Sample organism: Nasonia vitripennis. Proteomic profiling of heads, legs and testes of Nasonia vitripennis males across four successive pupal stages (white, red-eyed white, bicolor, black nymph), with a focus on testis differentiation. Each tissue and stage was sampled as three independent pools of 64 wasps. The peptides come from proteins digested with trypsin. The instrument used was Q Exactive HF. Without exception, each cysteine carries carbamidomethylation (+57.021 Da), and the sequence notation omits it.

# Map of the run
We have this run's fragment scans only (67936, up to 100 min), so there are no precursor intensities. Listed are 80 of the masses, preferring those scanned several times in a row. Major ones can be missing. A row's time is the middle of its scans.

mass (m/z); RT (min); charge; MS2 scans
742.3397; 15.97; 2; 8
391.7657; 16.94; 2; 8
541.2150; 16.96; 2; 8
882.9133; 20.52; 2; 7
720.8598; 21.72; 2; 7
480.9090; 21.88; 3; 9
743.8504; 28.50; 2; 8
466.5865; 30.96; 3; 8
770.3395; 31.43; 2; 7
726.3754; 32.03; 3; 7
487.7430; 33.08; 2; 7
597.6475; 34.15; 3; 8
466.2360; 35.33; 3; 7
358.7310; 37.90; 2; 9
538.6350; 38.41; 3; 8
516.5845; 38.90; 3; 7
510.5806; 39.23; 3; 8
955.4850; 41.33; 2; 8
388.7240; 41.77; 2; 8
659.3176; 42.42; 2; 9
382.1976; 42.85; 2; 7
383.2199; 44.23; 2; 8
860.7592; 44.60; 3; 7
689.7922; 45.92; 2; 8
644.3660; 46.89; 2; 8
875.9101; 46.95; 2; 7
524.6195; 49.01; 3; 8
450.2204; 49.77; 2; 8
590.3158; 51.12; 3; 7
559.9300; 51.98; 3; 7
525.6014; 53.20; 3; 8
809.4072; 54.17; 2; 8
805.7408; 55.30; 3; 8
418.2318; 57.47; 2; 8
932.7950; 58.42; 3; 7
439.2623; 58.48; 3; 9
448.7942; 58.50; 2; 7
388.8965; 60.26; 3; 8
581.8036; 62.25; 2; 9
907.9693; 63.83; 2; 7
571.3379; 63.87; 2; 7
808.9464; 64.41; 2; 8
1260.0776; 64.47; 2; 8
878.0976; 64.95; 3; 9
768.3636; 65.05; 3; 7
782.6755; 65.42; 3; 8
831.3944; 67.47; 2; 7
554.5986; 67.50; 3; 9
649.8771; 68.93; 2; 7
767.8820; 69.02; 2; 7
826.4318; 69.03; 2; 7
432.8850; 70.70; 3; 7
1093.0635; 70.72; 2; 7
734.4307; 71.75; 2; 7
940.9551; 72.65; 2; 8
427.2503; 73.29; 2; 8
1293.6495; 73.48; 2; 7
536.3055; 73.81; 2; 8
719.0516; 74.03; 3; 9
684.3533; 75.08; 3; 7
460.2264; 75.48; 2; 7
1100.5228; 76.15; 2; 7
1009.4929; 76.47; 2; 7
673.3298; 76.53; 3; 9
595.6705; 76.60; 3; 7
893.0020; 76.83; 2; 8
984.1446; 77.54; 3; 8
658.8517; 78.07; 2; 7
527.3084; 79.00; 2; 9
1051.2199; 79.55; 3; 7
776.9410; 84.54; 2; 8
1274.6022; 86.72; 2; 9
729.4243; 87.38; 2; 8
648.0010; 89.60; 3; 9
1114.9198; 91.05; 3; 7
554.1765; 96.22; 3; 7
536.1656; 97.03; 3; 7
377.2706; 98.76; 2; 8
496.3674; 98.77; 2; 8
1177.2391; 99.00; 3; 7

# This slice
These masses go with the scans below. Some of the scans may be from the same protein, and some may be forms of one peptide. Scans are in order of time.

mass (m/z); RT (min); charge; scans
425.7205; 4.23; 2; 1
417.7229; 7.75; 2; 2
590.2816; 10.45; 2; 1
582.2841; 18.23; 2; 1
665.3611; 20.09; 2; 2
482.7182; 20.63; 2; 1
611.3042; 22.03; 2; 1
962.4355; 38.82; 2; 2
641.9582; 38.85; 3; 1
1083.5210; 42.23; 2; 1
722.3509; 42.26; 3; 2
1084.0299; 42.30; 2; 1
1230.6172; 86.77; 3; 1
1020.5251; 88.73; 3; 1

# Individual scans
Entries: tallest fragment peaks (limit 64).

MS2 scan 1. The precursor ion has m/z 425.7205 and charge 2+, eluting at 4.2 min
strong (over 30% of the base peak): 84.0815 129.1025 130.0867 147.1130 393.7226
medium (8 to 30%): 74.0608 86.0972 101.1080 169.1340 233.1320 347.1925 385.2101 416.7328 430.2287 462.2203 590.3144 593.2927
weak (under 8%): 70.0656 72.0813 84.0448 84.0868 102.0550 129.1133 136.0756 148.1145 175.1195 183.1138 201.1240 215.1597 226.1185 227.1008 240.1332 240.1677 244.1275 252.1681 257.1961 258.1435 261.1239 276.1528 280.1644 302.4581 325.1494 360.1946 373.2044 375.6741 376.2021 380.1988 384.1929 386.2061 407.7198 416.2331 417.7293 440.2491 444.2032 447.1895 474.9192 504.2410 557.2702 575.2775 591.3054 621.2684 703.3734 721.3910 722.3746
Best candidate: M[Oxidation]IKDAEK
Est. probability: 99%
Source protein: Delta-aminolevulinic acid dehydratase (100120866, A0A7M7G5S9)
Interpreted peaks: 84.0815 immonium K-NH3, 129.1025 y1-H2O, 147.1130 y1, 393.7226 precursor-CH4SO(2+), 130.0867 y1-NH3, 233.1320 a2, 462.2203 y4, 590.3144 y5, 347.1925 y3, 86.0972 immonium L/I, 101.1080 immonium K, 504.2410 b4, 575.2775 b5, 258.1435 y2-H2O, 557.2702 b5-H2O, 261.1239 b2, 444.2032 y4-H2O, 276.1528 y2, 102.0550 immonium E, 84.0448 immonium E-H2O, 440.2491 b4-CH4SO, 148.1145 y1 isotope
Further peaks fit a co-eluting peptide: KKYGPEK, 2+, precursor 425.24. Ions: 257.1961 b2, 373.2044 y3, 430.2287 y4, 593.2927 y5, 703.3734 b6

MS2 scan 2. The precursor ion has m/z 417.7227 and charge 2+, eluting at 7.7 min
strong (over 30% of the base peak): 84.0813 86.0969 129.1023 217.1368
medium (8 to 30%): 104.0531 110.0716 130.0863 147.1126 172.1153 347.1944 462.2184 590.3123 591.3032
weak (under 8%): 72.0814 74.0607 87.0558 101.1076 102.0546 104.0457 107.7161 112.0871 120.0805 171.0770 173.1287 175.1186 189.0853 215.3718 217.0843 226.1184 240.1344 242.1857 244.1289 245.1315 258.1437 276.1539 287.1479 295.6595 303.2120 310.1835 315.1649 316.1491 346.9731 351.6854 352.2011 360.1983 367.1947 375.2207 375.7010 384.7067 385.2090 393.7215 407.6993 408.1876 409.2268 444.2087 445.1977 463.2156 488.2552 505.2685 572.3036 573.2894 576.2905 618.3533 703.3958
Against scan 1, the neutral mass is about 16.00 Da lighter. Shared peaks include scan 1's y1, y2, y3, y4 and y5. Shifted by that mass: scan 1's b2 to 245.1315, b4 to 488.2552.
Best candidate: MIKDAEK
Est. probability: 99%
Source protein: Delta-aminolevulinic acid dehydratase (100120866, A0A7M7G5S9)
Interpreted peaks: 129.1023 y1-H2O, 217.1368 a2, 86.0969 immonium L/I, 84.0813 immonium K-NH3, 147.1126 y1, 104.0531 immonium M, 590.3123 y5, 130.0863 y1-NH3, 462.2184 y4, 347.1944 y3, 245.1315 b2, 352.2011 y6(2+), 703.3958 y6, 276.1539 y2, 242.1857 internal IK, 258.1437 y2-H2O, 444.2087 y4-H2O, 244.1289 internal KD, 572.3036 y5-H2O, 488.2552 b4, 295.6595 y5(2+), 101.1076 immonium K, 102.0546 immonium E, 573.2894 y5-NH3, 287.1479 y5-NH3(2+), 315.1649 internal KDA

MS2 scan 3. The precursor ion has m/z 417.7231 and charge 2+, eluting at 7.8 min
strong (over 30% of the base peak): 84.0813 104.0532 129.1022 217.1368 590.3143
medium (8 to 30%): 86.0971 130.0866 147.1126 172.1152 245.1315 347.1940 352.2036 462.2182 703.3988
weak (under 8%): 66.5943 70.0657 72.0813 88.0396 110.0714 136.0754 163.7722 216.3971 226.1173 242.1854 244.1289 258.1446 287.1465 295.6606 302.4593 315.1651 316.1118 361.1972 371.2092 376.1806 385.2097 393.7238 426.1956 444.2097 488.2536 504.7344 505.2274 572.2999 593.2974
The same precursor as scan 2 and at about the same time. Shared peaks include that scan's b4, y1, y3, y4, y5, y5(2+), y6 and y6(2+).
Best candidate: MIKDAEK
Est. probability: 99%
Source protein: Delta-aminolevulinic acid dehydratase (100120866, A0A7M7G5S9)
Interpreted peaks: 217.1368 a2, 129.1022 y1-H2O, 84.0813 immonium K-NH3, 104.0532 immonium M, 590.3143 y5, 147.1126 y1, 462.2182 y4, 86.0971 immonium L/I, 130.0866 y1-NH3, 347.1940 y3, 245.1315 b2, 703.3988 y6, 352.2036 y6(2+), 444.2097 y4-H2O, 572.2999 y5-H2O, 242.1854 internal IK, 295.6606 y5(2+), 244.1289 internal KD, 258.1446 y2-H2O, 287.1465 y5-NH3(2+), 88.0396 immonium D, 488.2536 b4, 316.1118 internal DAE, 315.1651 internal KDA

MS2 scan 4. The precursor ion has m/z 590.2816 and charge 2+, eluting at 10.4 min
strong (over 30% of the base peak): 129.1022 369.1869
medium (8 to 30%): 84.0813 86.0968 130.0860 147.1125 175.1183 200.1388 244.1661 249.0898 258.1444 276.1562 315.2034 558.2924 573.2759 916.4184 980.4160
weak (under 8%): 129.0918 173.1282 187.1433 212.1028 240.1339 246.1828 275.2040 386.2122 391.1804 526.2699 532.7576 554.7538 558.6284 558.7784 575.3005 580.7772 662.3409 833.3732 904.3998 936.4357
Best candidate: AKM[Oxidation]EEAIDEK
Est. probability: 99%
Source protein: Delta-aminolevulinic acid dehydratase (100120866, A0A7M7G5S9)
Interpreted peaks: 129.1022 y1-H2O, 84.0813 immonium K-NH3, 147.1125 y1, 200.1388 b2, 86.0968 immonium L/I, 980.4160 y8, 276.1562 y2, 258.1444 y2-H2O, 916.4184 y8-CH4SO, 130.0860 y1-NH3, 833.3732 y7, 575.3005 y5, 554.7538 y9(2+), 391.1804 y3, 904.3998 b8

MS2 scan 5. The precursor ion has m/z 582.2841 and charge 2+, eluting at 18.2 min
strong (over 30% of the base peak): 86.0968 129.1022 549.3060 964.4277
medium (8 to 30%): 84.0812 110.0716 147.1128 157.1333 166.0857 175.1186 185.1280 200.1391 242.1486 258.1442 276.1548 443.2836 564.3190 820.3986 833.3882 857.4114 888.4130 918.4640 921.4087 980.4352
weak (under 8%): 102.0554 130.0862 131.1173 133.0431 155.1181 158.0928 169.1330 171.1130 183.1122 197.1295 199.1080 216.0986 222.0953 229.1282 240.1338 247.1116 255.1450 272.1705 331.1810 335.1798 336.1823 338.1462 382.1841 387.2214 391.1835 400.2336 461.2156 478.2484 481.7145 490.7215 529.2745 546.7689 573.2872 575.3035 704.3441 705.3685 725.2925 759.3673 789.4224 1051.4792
Relative to scan 4, this peptide measures about 16.00 Da lighter. Shared peaks include scan 4's b2, y1, y2, y3, y5 and y7. Shifted by that mass, divided by the ion's charge: that scan's b8 to 888.4130, y8 to 964.4277, y9(2+) to 546.7689.
Best candidate: AKMEEAIDEK
Est. probability: 99%
Source protein: Delta-aminolevulinic acid dehydratase (100120866, A0A7M7G5S9)
Interpreted peaks: 129.1022 y1-H2O, 86.0968 immonium L/I, 964.4277 y8, 200.1391 b2, 276.1548 y2, 147.1128 y1, 84.0812 immonium K-NH3, 258.1442 y2-H2O, 833.3882 y7, 888.4130 b8, 575.3035 y5, 130.0862 y1-NH3, 704.3441 y6, 391.1835 y3, 183.1122 b2-NH3, 546.7689 y9(2+), 331.1810 b3, 102.0554 immonium E

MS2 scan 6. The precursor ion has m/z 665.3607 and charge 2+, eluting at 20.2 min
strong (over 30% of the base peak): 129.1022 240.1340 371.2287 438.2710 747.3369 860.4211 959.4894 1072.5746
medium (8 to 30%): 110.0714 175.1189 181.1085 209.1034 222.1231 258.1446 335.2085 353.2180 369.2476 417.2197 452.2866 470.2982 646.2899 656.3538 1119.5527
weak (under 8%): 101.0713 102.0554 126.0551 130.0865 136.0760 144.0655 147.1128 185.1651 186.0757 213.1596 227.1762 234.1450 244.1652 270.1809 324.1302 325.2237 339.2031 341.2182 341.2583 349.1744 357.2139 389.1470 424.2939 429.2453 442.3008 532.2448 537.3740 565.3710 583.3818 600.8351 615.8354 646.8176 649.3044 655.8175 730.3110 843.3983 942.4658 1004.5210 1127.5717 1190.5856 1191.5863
Best candidate: EKIVITNDQNR
Est. probability: 99%
Source protein: Delta-aminolevulinic acid dehydratase (100120866, A0A7M7G5S9)
Interpreted peaks: 959.4894 y8, 240.1340 b2-H2O, 860.4211 y7, 747.3369 y6, 1072.5746 y9, 371.2287 b3, 258.1446 b2, 353.2180 b3-H2O, 417.2197 y3, 646.2899 y5, 470.2982 b4, 452.2866 b4-H2O, 175.1189 y1, 656.3538 precursor-H2O(2+), 185.1651 internal IV-CO, 213.1596 internal IV, 583.3818 b5, 600.8351 y10(2+), 565.3710 b5-H2O, 532.2448 y4, 843.3983 y7-NH3, 442.3008 a4, 942.4658 y8-NH3, 102.0554 a1, 101.0713 immonium Q, 730.3110 y6-NH3

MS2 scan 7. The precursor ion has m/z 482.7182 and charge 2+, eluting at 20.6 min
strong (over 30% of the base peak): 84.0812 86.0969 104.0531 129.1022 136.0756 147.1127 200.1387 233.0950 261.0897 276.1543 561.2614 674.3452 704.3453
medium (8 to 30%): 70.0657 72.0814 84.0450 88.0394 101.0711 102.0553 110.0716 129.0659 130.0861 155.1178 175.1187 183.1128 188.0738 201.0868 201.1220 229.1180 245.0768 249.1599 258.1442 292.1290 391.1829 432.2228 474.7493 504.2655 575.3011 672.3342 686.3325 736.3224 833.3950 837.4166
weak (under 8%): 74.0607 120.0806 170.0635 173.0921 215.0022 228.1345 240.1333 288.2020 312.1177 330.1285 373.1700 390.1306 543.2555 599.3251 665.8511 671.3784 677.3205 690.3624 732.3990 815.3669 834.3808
Relative to scan 5, the neutral mass is about 199.13 Da lighter. The peaks in common include that scan's y1, y2, y3, y5, y6 and y7.
Best candidate: MEEAIDEK
Est. probability: 99%
Source protein: Delta-aminolevulinic acid dehydratase (100120866, A0A7M7G5S9)
Interpreted peaks: 104.0531 immonium M, 86.0969 immonium L/I, 129.1022 y1-H2O, 233.0950 a2, 276.1543 y2, 704.3453 y6, 261.0897 b2, 147.1127 y1, 84.0812 immonium K-NH3, 391.1829 y3, 258.1442 y2-H2O, 575.3011 y5, 833.3950 y7, 130.0861 y1-NH3, 102.0553 immonium E, 88.0394 immonium D, 201.1220 internal ID-CO, 245.0768 internal DE, 229.1180 internal ID, 504.2655 y4, 201.0868 internal EA, 686.3325 y6-H2O, 84.0450 immonium E-H2O, 390.1306 b3, 330.1285 internal EEA, 373.1700 y3-H2O, 815.3669 y7-H2O, 312.1177 internal EEA-H2O, 173.0921 internal EA-CO
Further peaks fit a co-eluting peptide: GAYIEQER, 2+, precursor 483.24. Ions: 129.0659 b2, 175.1187 y1, 292.1290 b3, 432.2228 y3, 561.2614 y4, 674.3452 y5

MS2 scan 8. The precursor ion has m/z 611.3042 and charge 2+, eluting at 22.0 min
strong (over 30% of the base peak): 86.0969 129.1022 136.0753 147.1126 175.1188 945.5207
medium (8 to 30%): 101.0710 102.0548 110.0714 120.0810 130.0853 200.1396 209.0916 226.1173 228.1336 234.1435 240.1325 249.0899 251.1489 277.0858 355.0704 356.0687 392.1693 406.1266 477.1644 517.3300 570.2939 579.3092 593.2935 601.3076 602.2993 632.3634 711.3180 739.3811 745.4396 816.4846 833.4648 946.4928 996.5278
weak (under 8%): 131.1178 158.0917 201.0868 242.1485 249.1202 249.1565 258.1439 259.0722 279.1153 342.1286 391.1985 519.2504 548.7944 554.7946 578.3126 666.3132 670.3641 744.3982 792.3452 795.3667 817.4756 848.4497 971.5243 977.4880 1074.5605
Best candidate: M[Oxidation]EEAIDEKIK
Est. probability: 99%
Source protein: Delta-aminolevulinic acid dehydratase (100120866, A0A7M7G5S9)
Interpreted peaks: 129.1022 y1-H2O, 86.0969 immonium L/I, 147.1126 y1, 945.5207 y8, 816.4846 y7, 579.3092 precursor-CH4SO(2+), 277.0858 b2, 632.3634 y5, 249.0899 a2, 745.4396 y6, 406.1266 b3, 102.0548 immonium E, 130.0853 y1-NH3, 602.2993 precursor-H2O(2+), 477.1644 b4, 517.3300 y4, 1074.5605 y9, 259.0722 b2-H2O, 342.1286 b3-CH4SO

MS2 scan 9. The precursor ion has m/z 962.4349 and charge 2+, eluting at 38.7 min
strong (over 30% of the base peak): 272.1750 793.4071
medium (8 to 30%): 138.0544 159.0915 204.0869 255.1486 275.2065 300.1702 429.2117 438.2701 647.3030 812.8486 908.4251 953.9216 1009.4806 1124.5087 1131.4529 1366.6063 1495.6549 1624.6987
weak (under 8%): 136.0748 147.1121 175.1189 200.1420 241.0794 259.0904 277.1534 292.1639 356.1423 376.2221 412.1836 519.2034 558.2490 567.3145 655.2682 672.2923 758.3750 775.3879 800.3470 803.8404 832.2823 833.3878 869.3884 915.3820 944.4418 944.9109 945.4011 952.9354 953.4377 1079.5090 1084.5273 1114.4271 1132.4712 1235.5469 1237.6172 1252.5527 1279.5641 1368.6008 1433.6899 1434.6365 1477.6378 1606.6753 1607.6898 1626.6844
Best candidate: WLEENQDTDPEEYKK
Est. probability: 99%
Source protein: Delta-aminolevulinic acid dehydratase (100120866, A0A7M7G5S9)
Interpreted peaks: 793.4071 y6, 272.1750 a2, 1366.6063 y11, 300.1702 b2, 953.9216 precursor-NH3(2+), 1624.6987 y13, 1124.5087 y9, 1009.4806 y8, 438.2701 y3, 1131.4529 b9, 1495.6549 y12, 159.0915 immonium W, 429.2117 b3, 812.8486 y13(2+), 275.2065 y2, 908.4251 y7, 647.3030 internal PEEYK, 147.1121 y1, 869.3884 y14(2+), 567.3145 y4, 1235.5469 y10-NH3, 953.4377 precursor-H2O(2+), 1607.6898 y13-H2O isotope, 1252.5527 y10, 803.8404 y13-H2O(2+), 356.1423 internal PEE, 1114.4271 b9-NH3, 775.3879 y6-H2O, 519.2034 internal PEEY, 292.1639 internal YK, 259.0904 internal EE, 1606.6753 y13-H2O, 558.2490 b4, 672.2923 b5, 655.2682 b5-NH3, 915.3820 b7, 800.3470 b6, 136.0748 immonium Y, 1477.6378 y12-H2O, 241.0794 internal EE-H2O

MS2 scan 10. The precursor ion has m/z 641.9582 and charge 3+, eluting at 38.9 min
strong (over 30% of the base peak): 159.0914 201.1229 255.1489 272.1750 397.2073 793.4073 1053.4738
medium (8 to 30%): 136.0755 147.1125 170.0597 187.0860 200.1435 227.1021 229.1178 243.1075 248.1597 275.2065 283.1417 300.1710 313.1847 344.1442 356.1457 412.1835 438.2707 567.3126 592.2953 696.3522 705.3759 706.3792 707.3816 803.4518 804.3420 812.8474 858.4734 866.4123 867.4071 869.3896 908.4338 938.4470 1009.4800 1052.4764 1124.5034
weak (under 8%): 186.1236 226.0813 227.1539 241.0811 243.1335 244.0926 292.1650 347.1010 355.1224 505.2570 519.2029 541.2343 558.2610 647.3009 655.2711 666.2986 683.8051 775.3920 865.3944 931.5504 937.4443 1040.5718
Same neutral mass as scan 9, at another charge and at about the same time. Recurring here: scan 9's y3, y4, y6, y7, y8, y9, y13(2+) and y14(2+).
Best candidate: WLEENQDTDPEEYKK
Est. probability: 99%
Source protein: Delta-aminolevulinic acid dehydratase (100120866, A0A7M7G5S9)
Interpreted peaks: 793.4073 y6, 272.1750 a2, 397.2073 y6(2+), 159.0914 immonium W, 1009.4800 y8, 147.1125 y1, 1124.5034 y9, 908.4338 y7, 300.1710 b2, 438.2707 y3, 567.3126 y4, 356.1457 internal PEE, 696.3522 y5, 136.0755 immonium Y, 275.2065 y2, 804.3420 y13-NH3(2+), 812.8474 y13(2+), 243.1075 internal NQ, 227.1021 internal PE, 869.3896 y14(2+), 647.3009 internal PEEYK, 226.0813 internal EN-H2O, 292.1650 internal YK, 655.2711 b5-NH3, 683.8051 y11(2+), 243.1335 internal LE, 775.3920 y6-H2O, 558.2610 b4, 244.0926 internal EN

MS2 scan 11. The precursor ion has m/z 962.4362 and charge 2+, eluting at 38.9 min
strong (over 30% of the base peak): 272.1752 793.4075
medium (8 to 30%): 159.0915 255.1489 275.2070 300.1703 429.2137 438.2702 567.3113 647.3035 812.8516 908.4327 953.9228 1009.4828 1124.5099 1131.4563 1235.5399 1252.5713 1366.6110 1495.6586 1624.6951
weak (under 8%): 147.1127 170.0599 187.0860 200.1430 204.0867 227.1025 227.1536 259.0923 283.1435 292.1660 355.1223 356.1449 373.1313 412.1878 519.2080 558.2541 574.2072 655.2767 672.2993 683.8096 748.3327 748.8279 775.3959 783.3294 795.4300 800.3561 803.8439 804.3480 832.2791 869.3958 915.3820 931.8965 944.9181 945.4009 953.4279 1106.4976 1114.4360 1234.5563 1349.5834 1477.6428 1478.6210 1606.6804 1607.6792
Same precursor as scan 9 and at about the same time. Shared peaks include scan 9's y8, y9, y10, y11, y12, y13, y13(2+) and y14(2+).
Best candidate: WLEENQDTDPEEYKK
Est. probability: 99%
Source protein: Delta-aminolevulinic acid dehydratase (100120866, A0A7M7G5S9)
Interpreted peaks: 793.4075 y6, 272.1752 a2, 300.1703 b2, 1124.5099 y9, 1366.6110 y11, 1624.6951 y13, 953.9228 precursor-NH3(2+), 1009.4828 y8, 1495.6586 y12, 429.2137 b3, 438.2702 y3, 1131.4563 b9, 812.8516 y13(2+), 159.0915 immonium W, 275.2070 y2, 908.4327 y7, 567.3113 y4, 647.3035 internal PEEYK, 1235.5399 y10-NH3, 1252.5713 y10, 147.1127 y1, 356.1449 internal PEE, 558.2541 b4, 804.3480 y13-H2O(2+) isotope, 292.1660 internal YK, 869.3958 y14(2+), 1607.6792 y13-NH3, 672.2993 b5, 519.2080 internal PEEY, 803.8439 y13-H2O(2+), 783.3294 b6-NH3, 915.3820 b7, 1606.6804 y13-H2O, 1114.4360 b9-NH3, 953.4279 precursor-H2O(2+), 1349.5834 y11-NH3, 1478.6210 y12-NH3, 775.3959 y6-H2O, 800.3561 b6, 1477.6428 y12-H2O, 259.0923 internal EE, 655.2767 b5-NH3, 683.8096 y11(2+), 1106.4976 y9-H2O, 748.8279 y12(2+) isotope, 1234.5563 y10-H2O, 748.3327 y12(2+), 227.1025 internal PE

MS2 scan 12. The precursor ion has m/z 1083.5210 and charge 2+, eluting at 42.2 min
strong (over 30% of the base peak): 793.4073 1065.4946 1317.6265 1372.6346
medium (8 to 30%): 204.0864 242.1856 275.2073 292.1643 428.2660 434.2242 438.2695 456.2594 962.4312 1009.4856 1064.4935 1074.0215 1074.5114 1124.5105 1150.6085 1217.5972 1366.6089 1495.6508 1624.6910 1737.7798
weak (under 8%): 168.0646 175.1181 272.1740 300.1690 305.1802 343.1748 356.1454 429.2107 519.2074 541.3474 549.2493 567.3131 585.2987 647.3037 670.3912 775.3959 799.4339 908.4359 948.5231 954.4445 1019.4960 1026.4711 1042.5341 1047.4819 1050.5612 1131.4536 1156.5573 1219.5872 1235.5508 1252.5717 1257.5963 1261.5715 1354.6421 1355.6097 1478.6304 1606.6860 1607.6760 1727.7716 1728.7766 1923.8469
Best candidate: IKWLEENQDTDPEEYKK as its M+1 isotope
Est. probability: 99%
Source protein: Delta-aminolevulinic acid dehydratase (100120866, A0A7M7G5S9)
Interpreted peaks: 793.4073 y6, 1372.6346 b11, 962.4312 y15(2+), 1074.5114 precursor-NH3(2+), 428.2660 b3, 1624.6910 y13, 1366.6089 y11, 1495.6508 y12, 242.1856 b2, 1009.4856 y8, 1737.7798 y14, 438.2695 y3, 1124.5105 y9, 275.2073 y2, 1074.0215 precursor-H2O(2+), 292.1643 internal YK, 1156.5573 b9, 1923.8469 y15, 647.3037 internal PEEYK, 670.3912 b5, 799.4339 b6, 567.3131 y4, 908.4359 y7, 356.1454 internal PEE, 1355.6097 b11-NH3, 1026.4711 y16(2+), 519.2074 internal PEEY, 1728.7766 b14 isotope, 272.1740 internal WL-CO, 541.3474 b4, 300.1690 internal WL, 1252.5717 y10, 1607.6760 y13-NH3, 1235.5508 y10-NH3, 775.3959 y6-H2O, 1727.7716 b14, 1606.6860 y13-H2O, 429.2107 internal WLE, 1478.6304 y12-NH3, 1257.5963 b10

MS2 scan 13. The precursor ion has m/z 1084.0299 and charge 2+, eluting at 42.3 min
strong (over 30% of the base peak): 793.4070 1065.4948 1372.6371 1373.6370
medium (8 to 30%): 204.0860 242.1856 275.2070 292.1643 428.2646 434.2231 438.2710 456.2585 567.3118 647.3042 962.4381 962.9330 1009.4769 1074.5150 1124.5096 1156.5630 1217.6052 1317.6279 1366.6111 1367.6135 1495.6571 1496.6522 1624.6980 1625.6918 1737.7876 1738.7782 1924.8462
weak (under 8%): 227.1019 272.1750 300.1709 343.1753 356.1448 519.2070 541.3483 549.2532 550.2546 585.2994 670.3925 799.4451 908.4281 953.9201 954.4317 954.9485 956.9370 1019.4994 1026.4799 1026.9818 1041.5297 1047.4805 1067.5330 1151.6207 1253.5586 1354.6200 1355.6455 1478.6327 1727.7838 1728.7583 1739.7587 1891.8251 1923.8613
Best candidate: IKWLEENQDTDPEEYKK as its M+2 isotope
Est. probability: 99%
Source protein: Delta-aminolevulinic acid dehydratase (100120866, A0A7M7G5S9)
Interpreted peaks: 793.4070 y6, 1373.6370 b11 isotope, 1372.6371 b11, 962.9330 y15(2+) isotope, 428.2646 b3, 1625.6918 y13 isotope, 438.2710 y3, 1624.6980 y13, 1074.5150 precursor-NH3(2+), 1496.6522 y12 isotope, 1738.7782 y14 isotope, 1367.6135 y11 isotope, 1366.6111 y11, 1009.4769 y8, 242.1856 b2, 1495.6571 y12, 275.2070 y2, 962.4381 y15(2+), 1124.5096 y9, 1737.7876 y14, 292.1643 internal YK, 1156.5630 b9, 567.3118 y4, 647.3042 internal PEEYK, 272.1750 internal WL-CO, 356.1448 internal PEE, 1026.9818 y16(2+) isotope, 670.3925 b5, 519.2070 internal PEEY, 541.3483 b4, 1923.8613 y15, 550.2546 internal EEYK, 953.9201 y15-NH3(2+), 908.4281 y7, 300.1709 internal WL, 1727.7838 b14, 1478.6327 y12-NH3, 1041.5297 b8, 1354.6200 b11-H2O, 227.1019 internal PE, 1026.4799 y16(2+)

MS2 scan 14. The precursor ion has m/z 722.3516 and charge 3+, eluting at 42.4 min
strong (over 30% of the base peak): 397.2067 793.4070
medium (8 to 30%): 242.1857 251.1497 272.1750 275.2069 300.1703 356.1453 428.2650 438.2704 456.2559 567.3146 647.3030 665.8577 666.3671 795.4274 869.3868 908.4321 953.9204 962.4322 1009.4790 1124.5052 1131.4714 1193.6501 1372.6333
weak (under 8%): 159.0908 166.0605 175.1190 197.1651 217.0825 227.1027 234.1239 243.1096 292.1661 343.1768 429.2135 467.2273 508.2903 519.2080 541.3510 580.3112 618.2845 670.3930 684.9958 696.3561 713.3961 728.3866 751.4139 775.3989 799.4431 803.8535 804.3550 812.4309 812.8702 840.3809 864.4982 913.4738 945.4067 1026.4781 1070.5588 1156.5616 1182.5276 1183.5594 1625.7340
Against scan 11, the neutral mass is about 241.18 Da heavier. Recurring here: that scan's y2, y3, y4, y6, y7, y8, y9 and y14(2+). Moved by the same mass: scan 11's b2 to 541.3510 (b4 here), b3 to 670.3930 (b5 here), b5 to 913.4738 (b7 here), b7 to 1156.5616 (b9 here), b9 to 1372.6333 (b11 here).
Best candidate: IKWLEENQDTDPEEYKK
Est. probability: 99%
Source protein: Delta-aminolevulinic acid dehydratase (100120866, A0A7M7G5S9)
Interpreted peaks: 793.4070 y6, 397.2067 y6(2+), 962.4322 y15(2+), 1124.5052 y9, 242.1857 b2, 1009.4790 y8, 908.4321 y7, 428.2650 b3, 272.1750 internal WL-CO, 438.2704 y3, 953.9204 y15-NH3(2+), 567.3146 y4, 300.1703 internal WL, 1372.6333 b11, 275.2069 y2, 869.3868 y14(2+), 647.3030 internal PEEYK, 356.1453 internal PEE, 541.3510 b4, 519.2080 internal PEEY, 1026.4781 y16(2+), 1156.5616 b9, 159.0908 immonium W, 670.3930 b5, 227.1027 internal PE, 696.3561 y5, 429.2135 internal WLE, 913.4738 b7, 292.1661 internal YK, 804.3550 y13-H2O(2+) isotope, 775.3989 y6-H2O, 243.1096 internal NQ, 803.8535 y13-H2O(2+), 217.0825 internal DT

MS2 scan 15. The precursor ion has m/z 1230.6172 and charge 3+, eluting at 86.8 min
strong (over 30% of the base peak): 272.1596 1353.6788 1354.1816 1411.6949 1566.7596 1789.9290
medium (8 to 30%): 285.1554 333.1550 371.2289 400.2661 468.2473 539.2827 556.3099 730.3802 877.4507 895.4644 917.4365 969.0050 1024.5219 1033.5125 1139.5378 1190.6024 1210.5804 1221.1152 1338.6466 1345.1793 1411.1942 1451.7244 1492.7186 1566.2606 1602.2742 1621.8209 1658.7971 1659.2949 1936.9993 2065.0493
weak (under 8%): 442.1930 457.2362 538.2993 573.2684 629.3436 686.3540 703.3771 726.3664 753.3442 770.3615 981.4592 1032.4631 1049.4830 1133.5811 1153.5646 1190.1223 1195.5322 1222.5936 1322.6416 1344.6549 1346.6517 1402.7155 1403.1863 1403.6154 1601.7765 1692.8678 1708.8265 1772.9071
Best candidate: none found
Several fragments fit a peptide of similar m/z: SAIVNAFYDPTENSIQFPAGILQGEFFTNDRPK, 3+, precursor 1229.61. Ions: 272.1596 b3, 371.2289 b4, 400.2661 y3, 556.3099 b6, 703.3771 b7, 730.3802 y6, 877.4507 y7, 1024.5219 y8, 1153.5646 y9, 1210.5804 y10, 1338.6466 y11, 1451.7244 y12, 1692.8678 y15, 1789.9290 y16, 1936.9993 y17, 2065.0493 y18

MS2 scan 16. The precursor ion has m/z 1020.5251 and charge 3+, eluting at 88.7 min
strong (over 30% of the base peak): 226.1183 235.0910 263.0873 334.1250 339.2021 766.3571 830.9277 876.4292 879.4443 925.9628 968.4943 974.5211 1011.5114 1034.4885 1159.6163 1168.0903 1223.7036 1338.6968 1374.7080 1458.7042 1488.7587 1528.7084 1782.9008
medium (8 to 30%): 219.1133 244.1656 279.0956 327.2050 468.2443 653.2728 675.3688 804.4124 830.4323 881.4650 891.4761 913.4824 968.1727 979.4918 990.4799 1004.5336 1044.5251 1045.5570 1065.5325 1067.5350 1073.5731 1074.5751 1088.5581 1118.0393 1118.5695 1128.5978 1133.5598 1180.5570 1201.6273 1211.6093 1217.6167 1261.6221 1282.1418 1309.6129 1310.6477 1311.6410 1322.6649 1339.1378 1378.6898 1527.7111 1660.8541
Best candidate: GVPQIEVTFEIDANGILQVSAEDKGTGNR as its M+2 isotope
Est. probability: 90%
Source protein: Delta-aminolevulinic acid dehydratase (100120866, A0A7M7G5S9)
Interpreted peaks: 1338.6968 y25(2+), 876.4292 y8, 1374.7080 y13, 1034.4885 y10, 1168.0903 y22(2+), 1282.1418 y24(2+), 1311.6410 b12-NH3, 1261.6221 y12, 1133.5598 y11, 979.4918 y19(2+), 1217.6167 y23(2+), 1310.6477 b12-H2O

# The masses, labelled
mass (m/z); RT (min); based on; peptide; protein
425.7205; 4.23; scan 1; M[Oxidation]IKDAEK; Delta-aminolevulinic acid dehydratase (A0A7M7G5S9)
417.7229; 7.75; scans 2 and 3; MIKDAEK; Delta-aminolevulinic acid dehydratase (A0A7M7G5S9)
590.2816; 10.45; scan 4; AKM[Oxidation]EEAIDEK; Delta-aminolevulinic acid dehydratase (A0A7M7G5S9)
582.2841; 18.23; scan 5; AKMEEAIDEK; Delta-aminolevulinic acid dehydratase (A0A7M7G5S9)
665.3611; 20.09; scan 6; EKIVITNDQNR; Delta-aminolevulinic acid dehydratase (A0A7M7G5S9)
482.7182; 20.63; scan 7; MEEAIDEK; Delta-aminolevulinic acid dehydratase (A0A7M7G5S9)
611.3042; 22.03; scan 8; M[Oxidation]EEAIDEKIK; Delta-aminolevulinic acid dehydratase (A0A7M7G5S9)
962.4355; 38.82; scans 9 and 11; WLEENQDTDPEEYKK; Delta-aminolevulinic acid dehydratase (A0A7M7G5S9)
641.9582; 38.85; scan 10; WLEENQDTDPEEYKK; Delta-aminolevulinic acid dehydratase (A0A7M7G5S9)
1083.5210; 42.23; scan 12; IKWLEENQDTDPEEYKK as its M+1 isotope; Delta-aminolevulinic acid dehydratase (A0A7M7G5S9)
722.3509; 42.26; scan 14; IKWLEENQDTDPEEYKK; Delta-aminolevulinic acid dehydratase (A0A7M7G5S9)
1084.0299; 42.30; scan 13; IKWLEENQDTDPEEYKK as its M+2 isotope; Delta-aminolevulinic acid dehydratase (A0A7M7G5S9)
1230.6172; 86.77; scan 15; not assigned; -
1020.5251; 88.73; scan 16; GVPQIEVTFEIDANGILQVSAEDKGTGNR as its M+2 isotope; Delta-aminolevulinic acid dehydratase (A0A7M7G5S9)

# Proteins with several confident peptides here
- Scans 1, 2, 3, 4, 5, 6, 7, 8, 9, 10, 11, 12, 13, 14 and 16: 8 peptides of Delta-aminolevulinic acid dehydratase (100120866, A0A7M7G5S9). These scans cover residues 799-838, 847-853 and 898-924 of its 964 residues.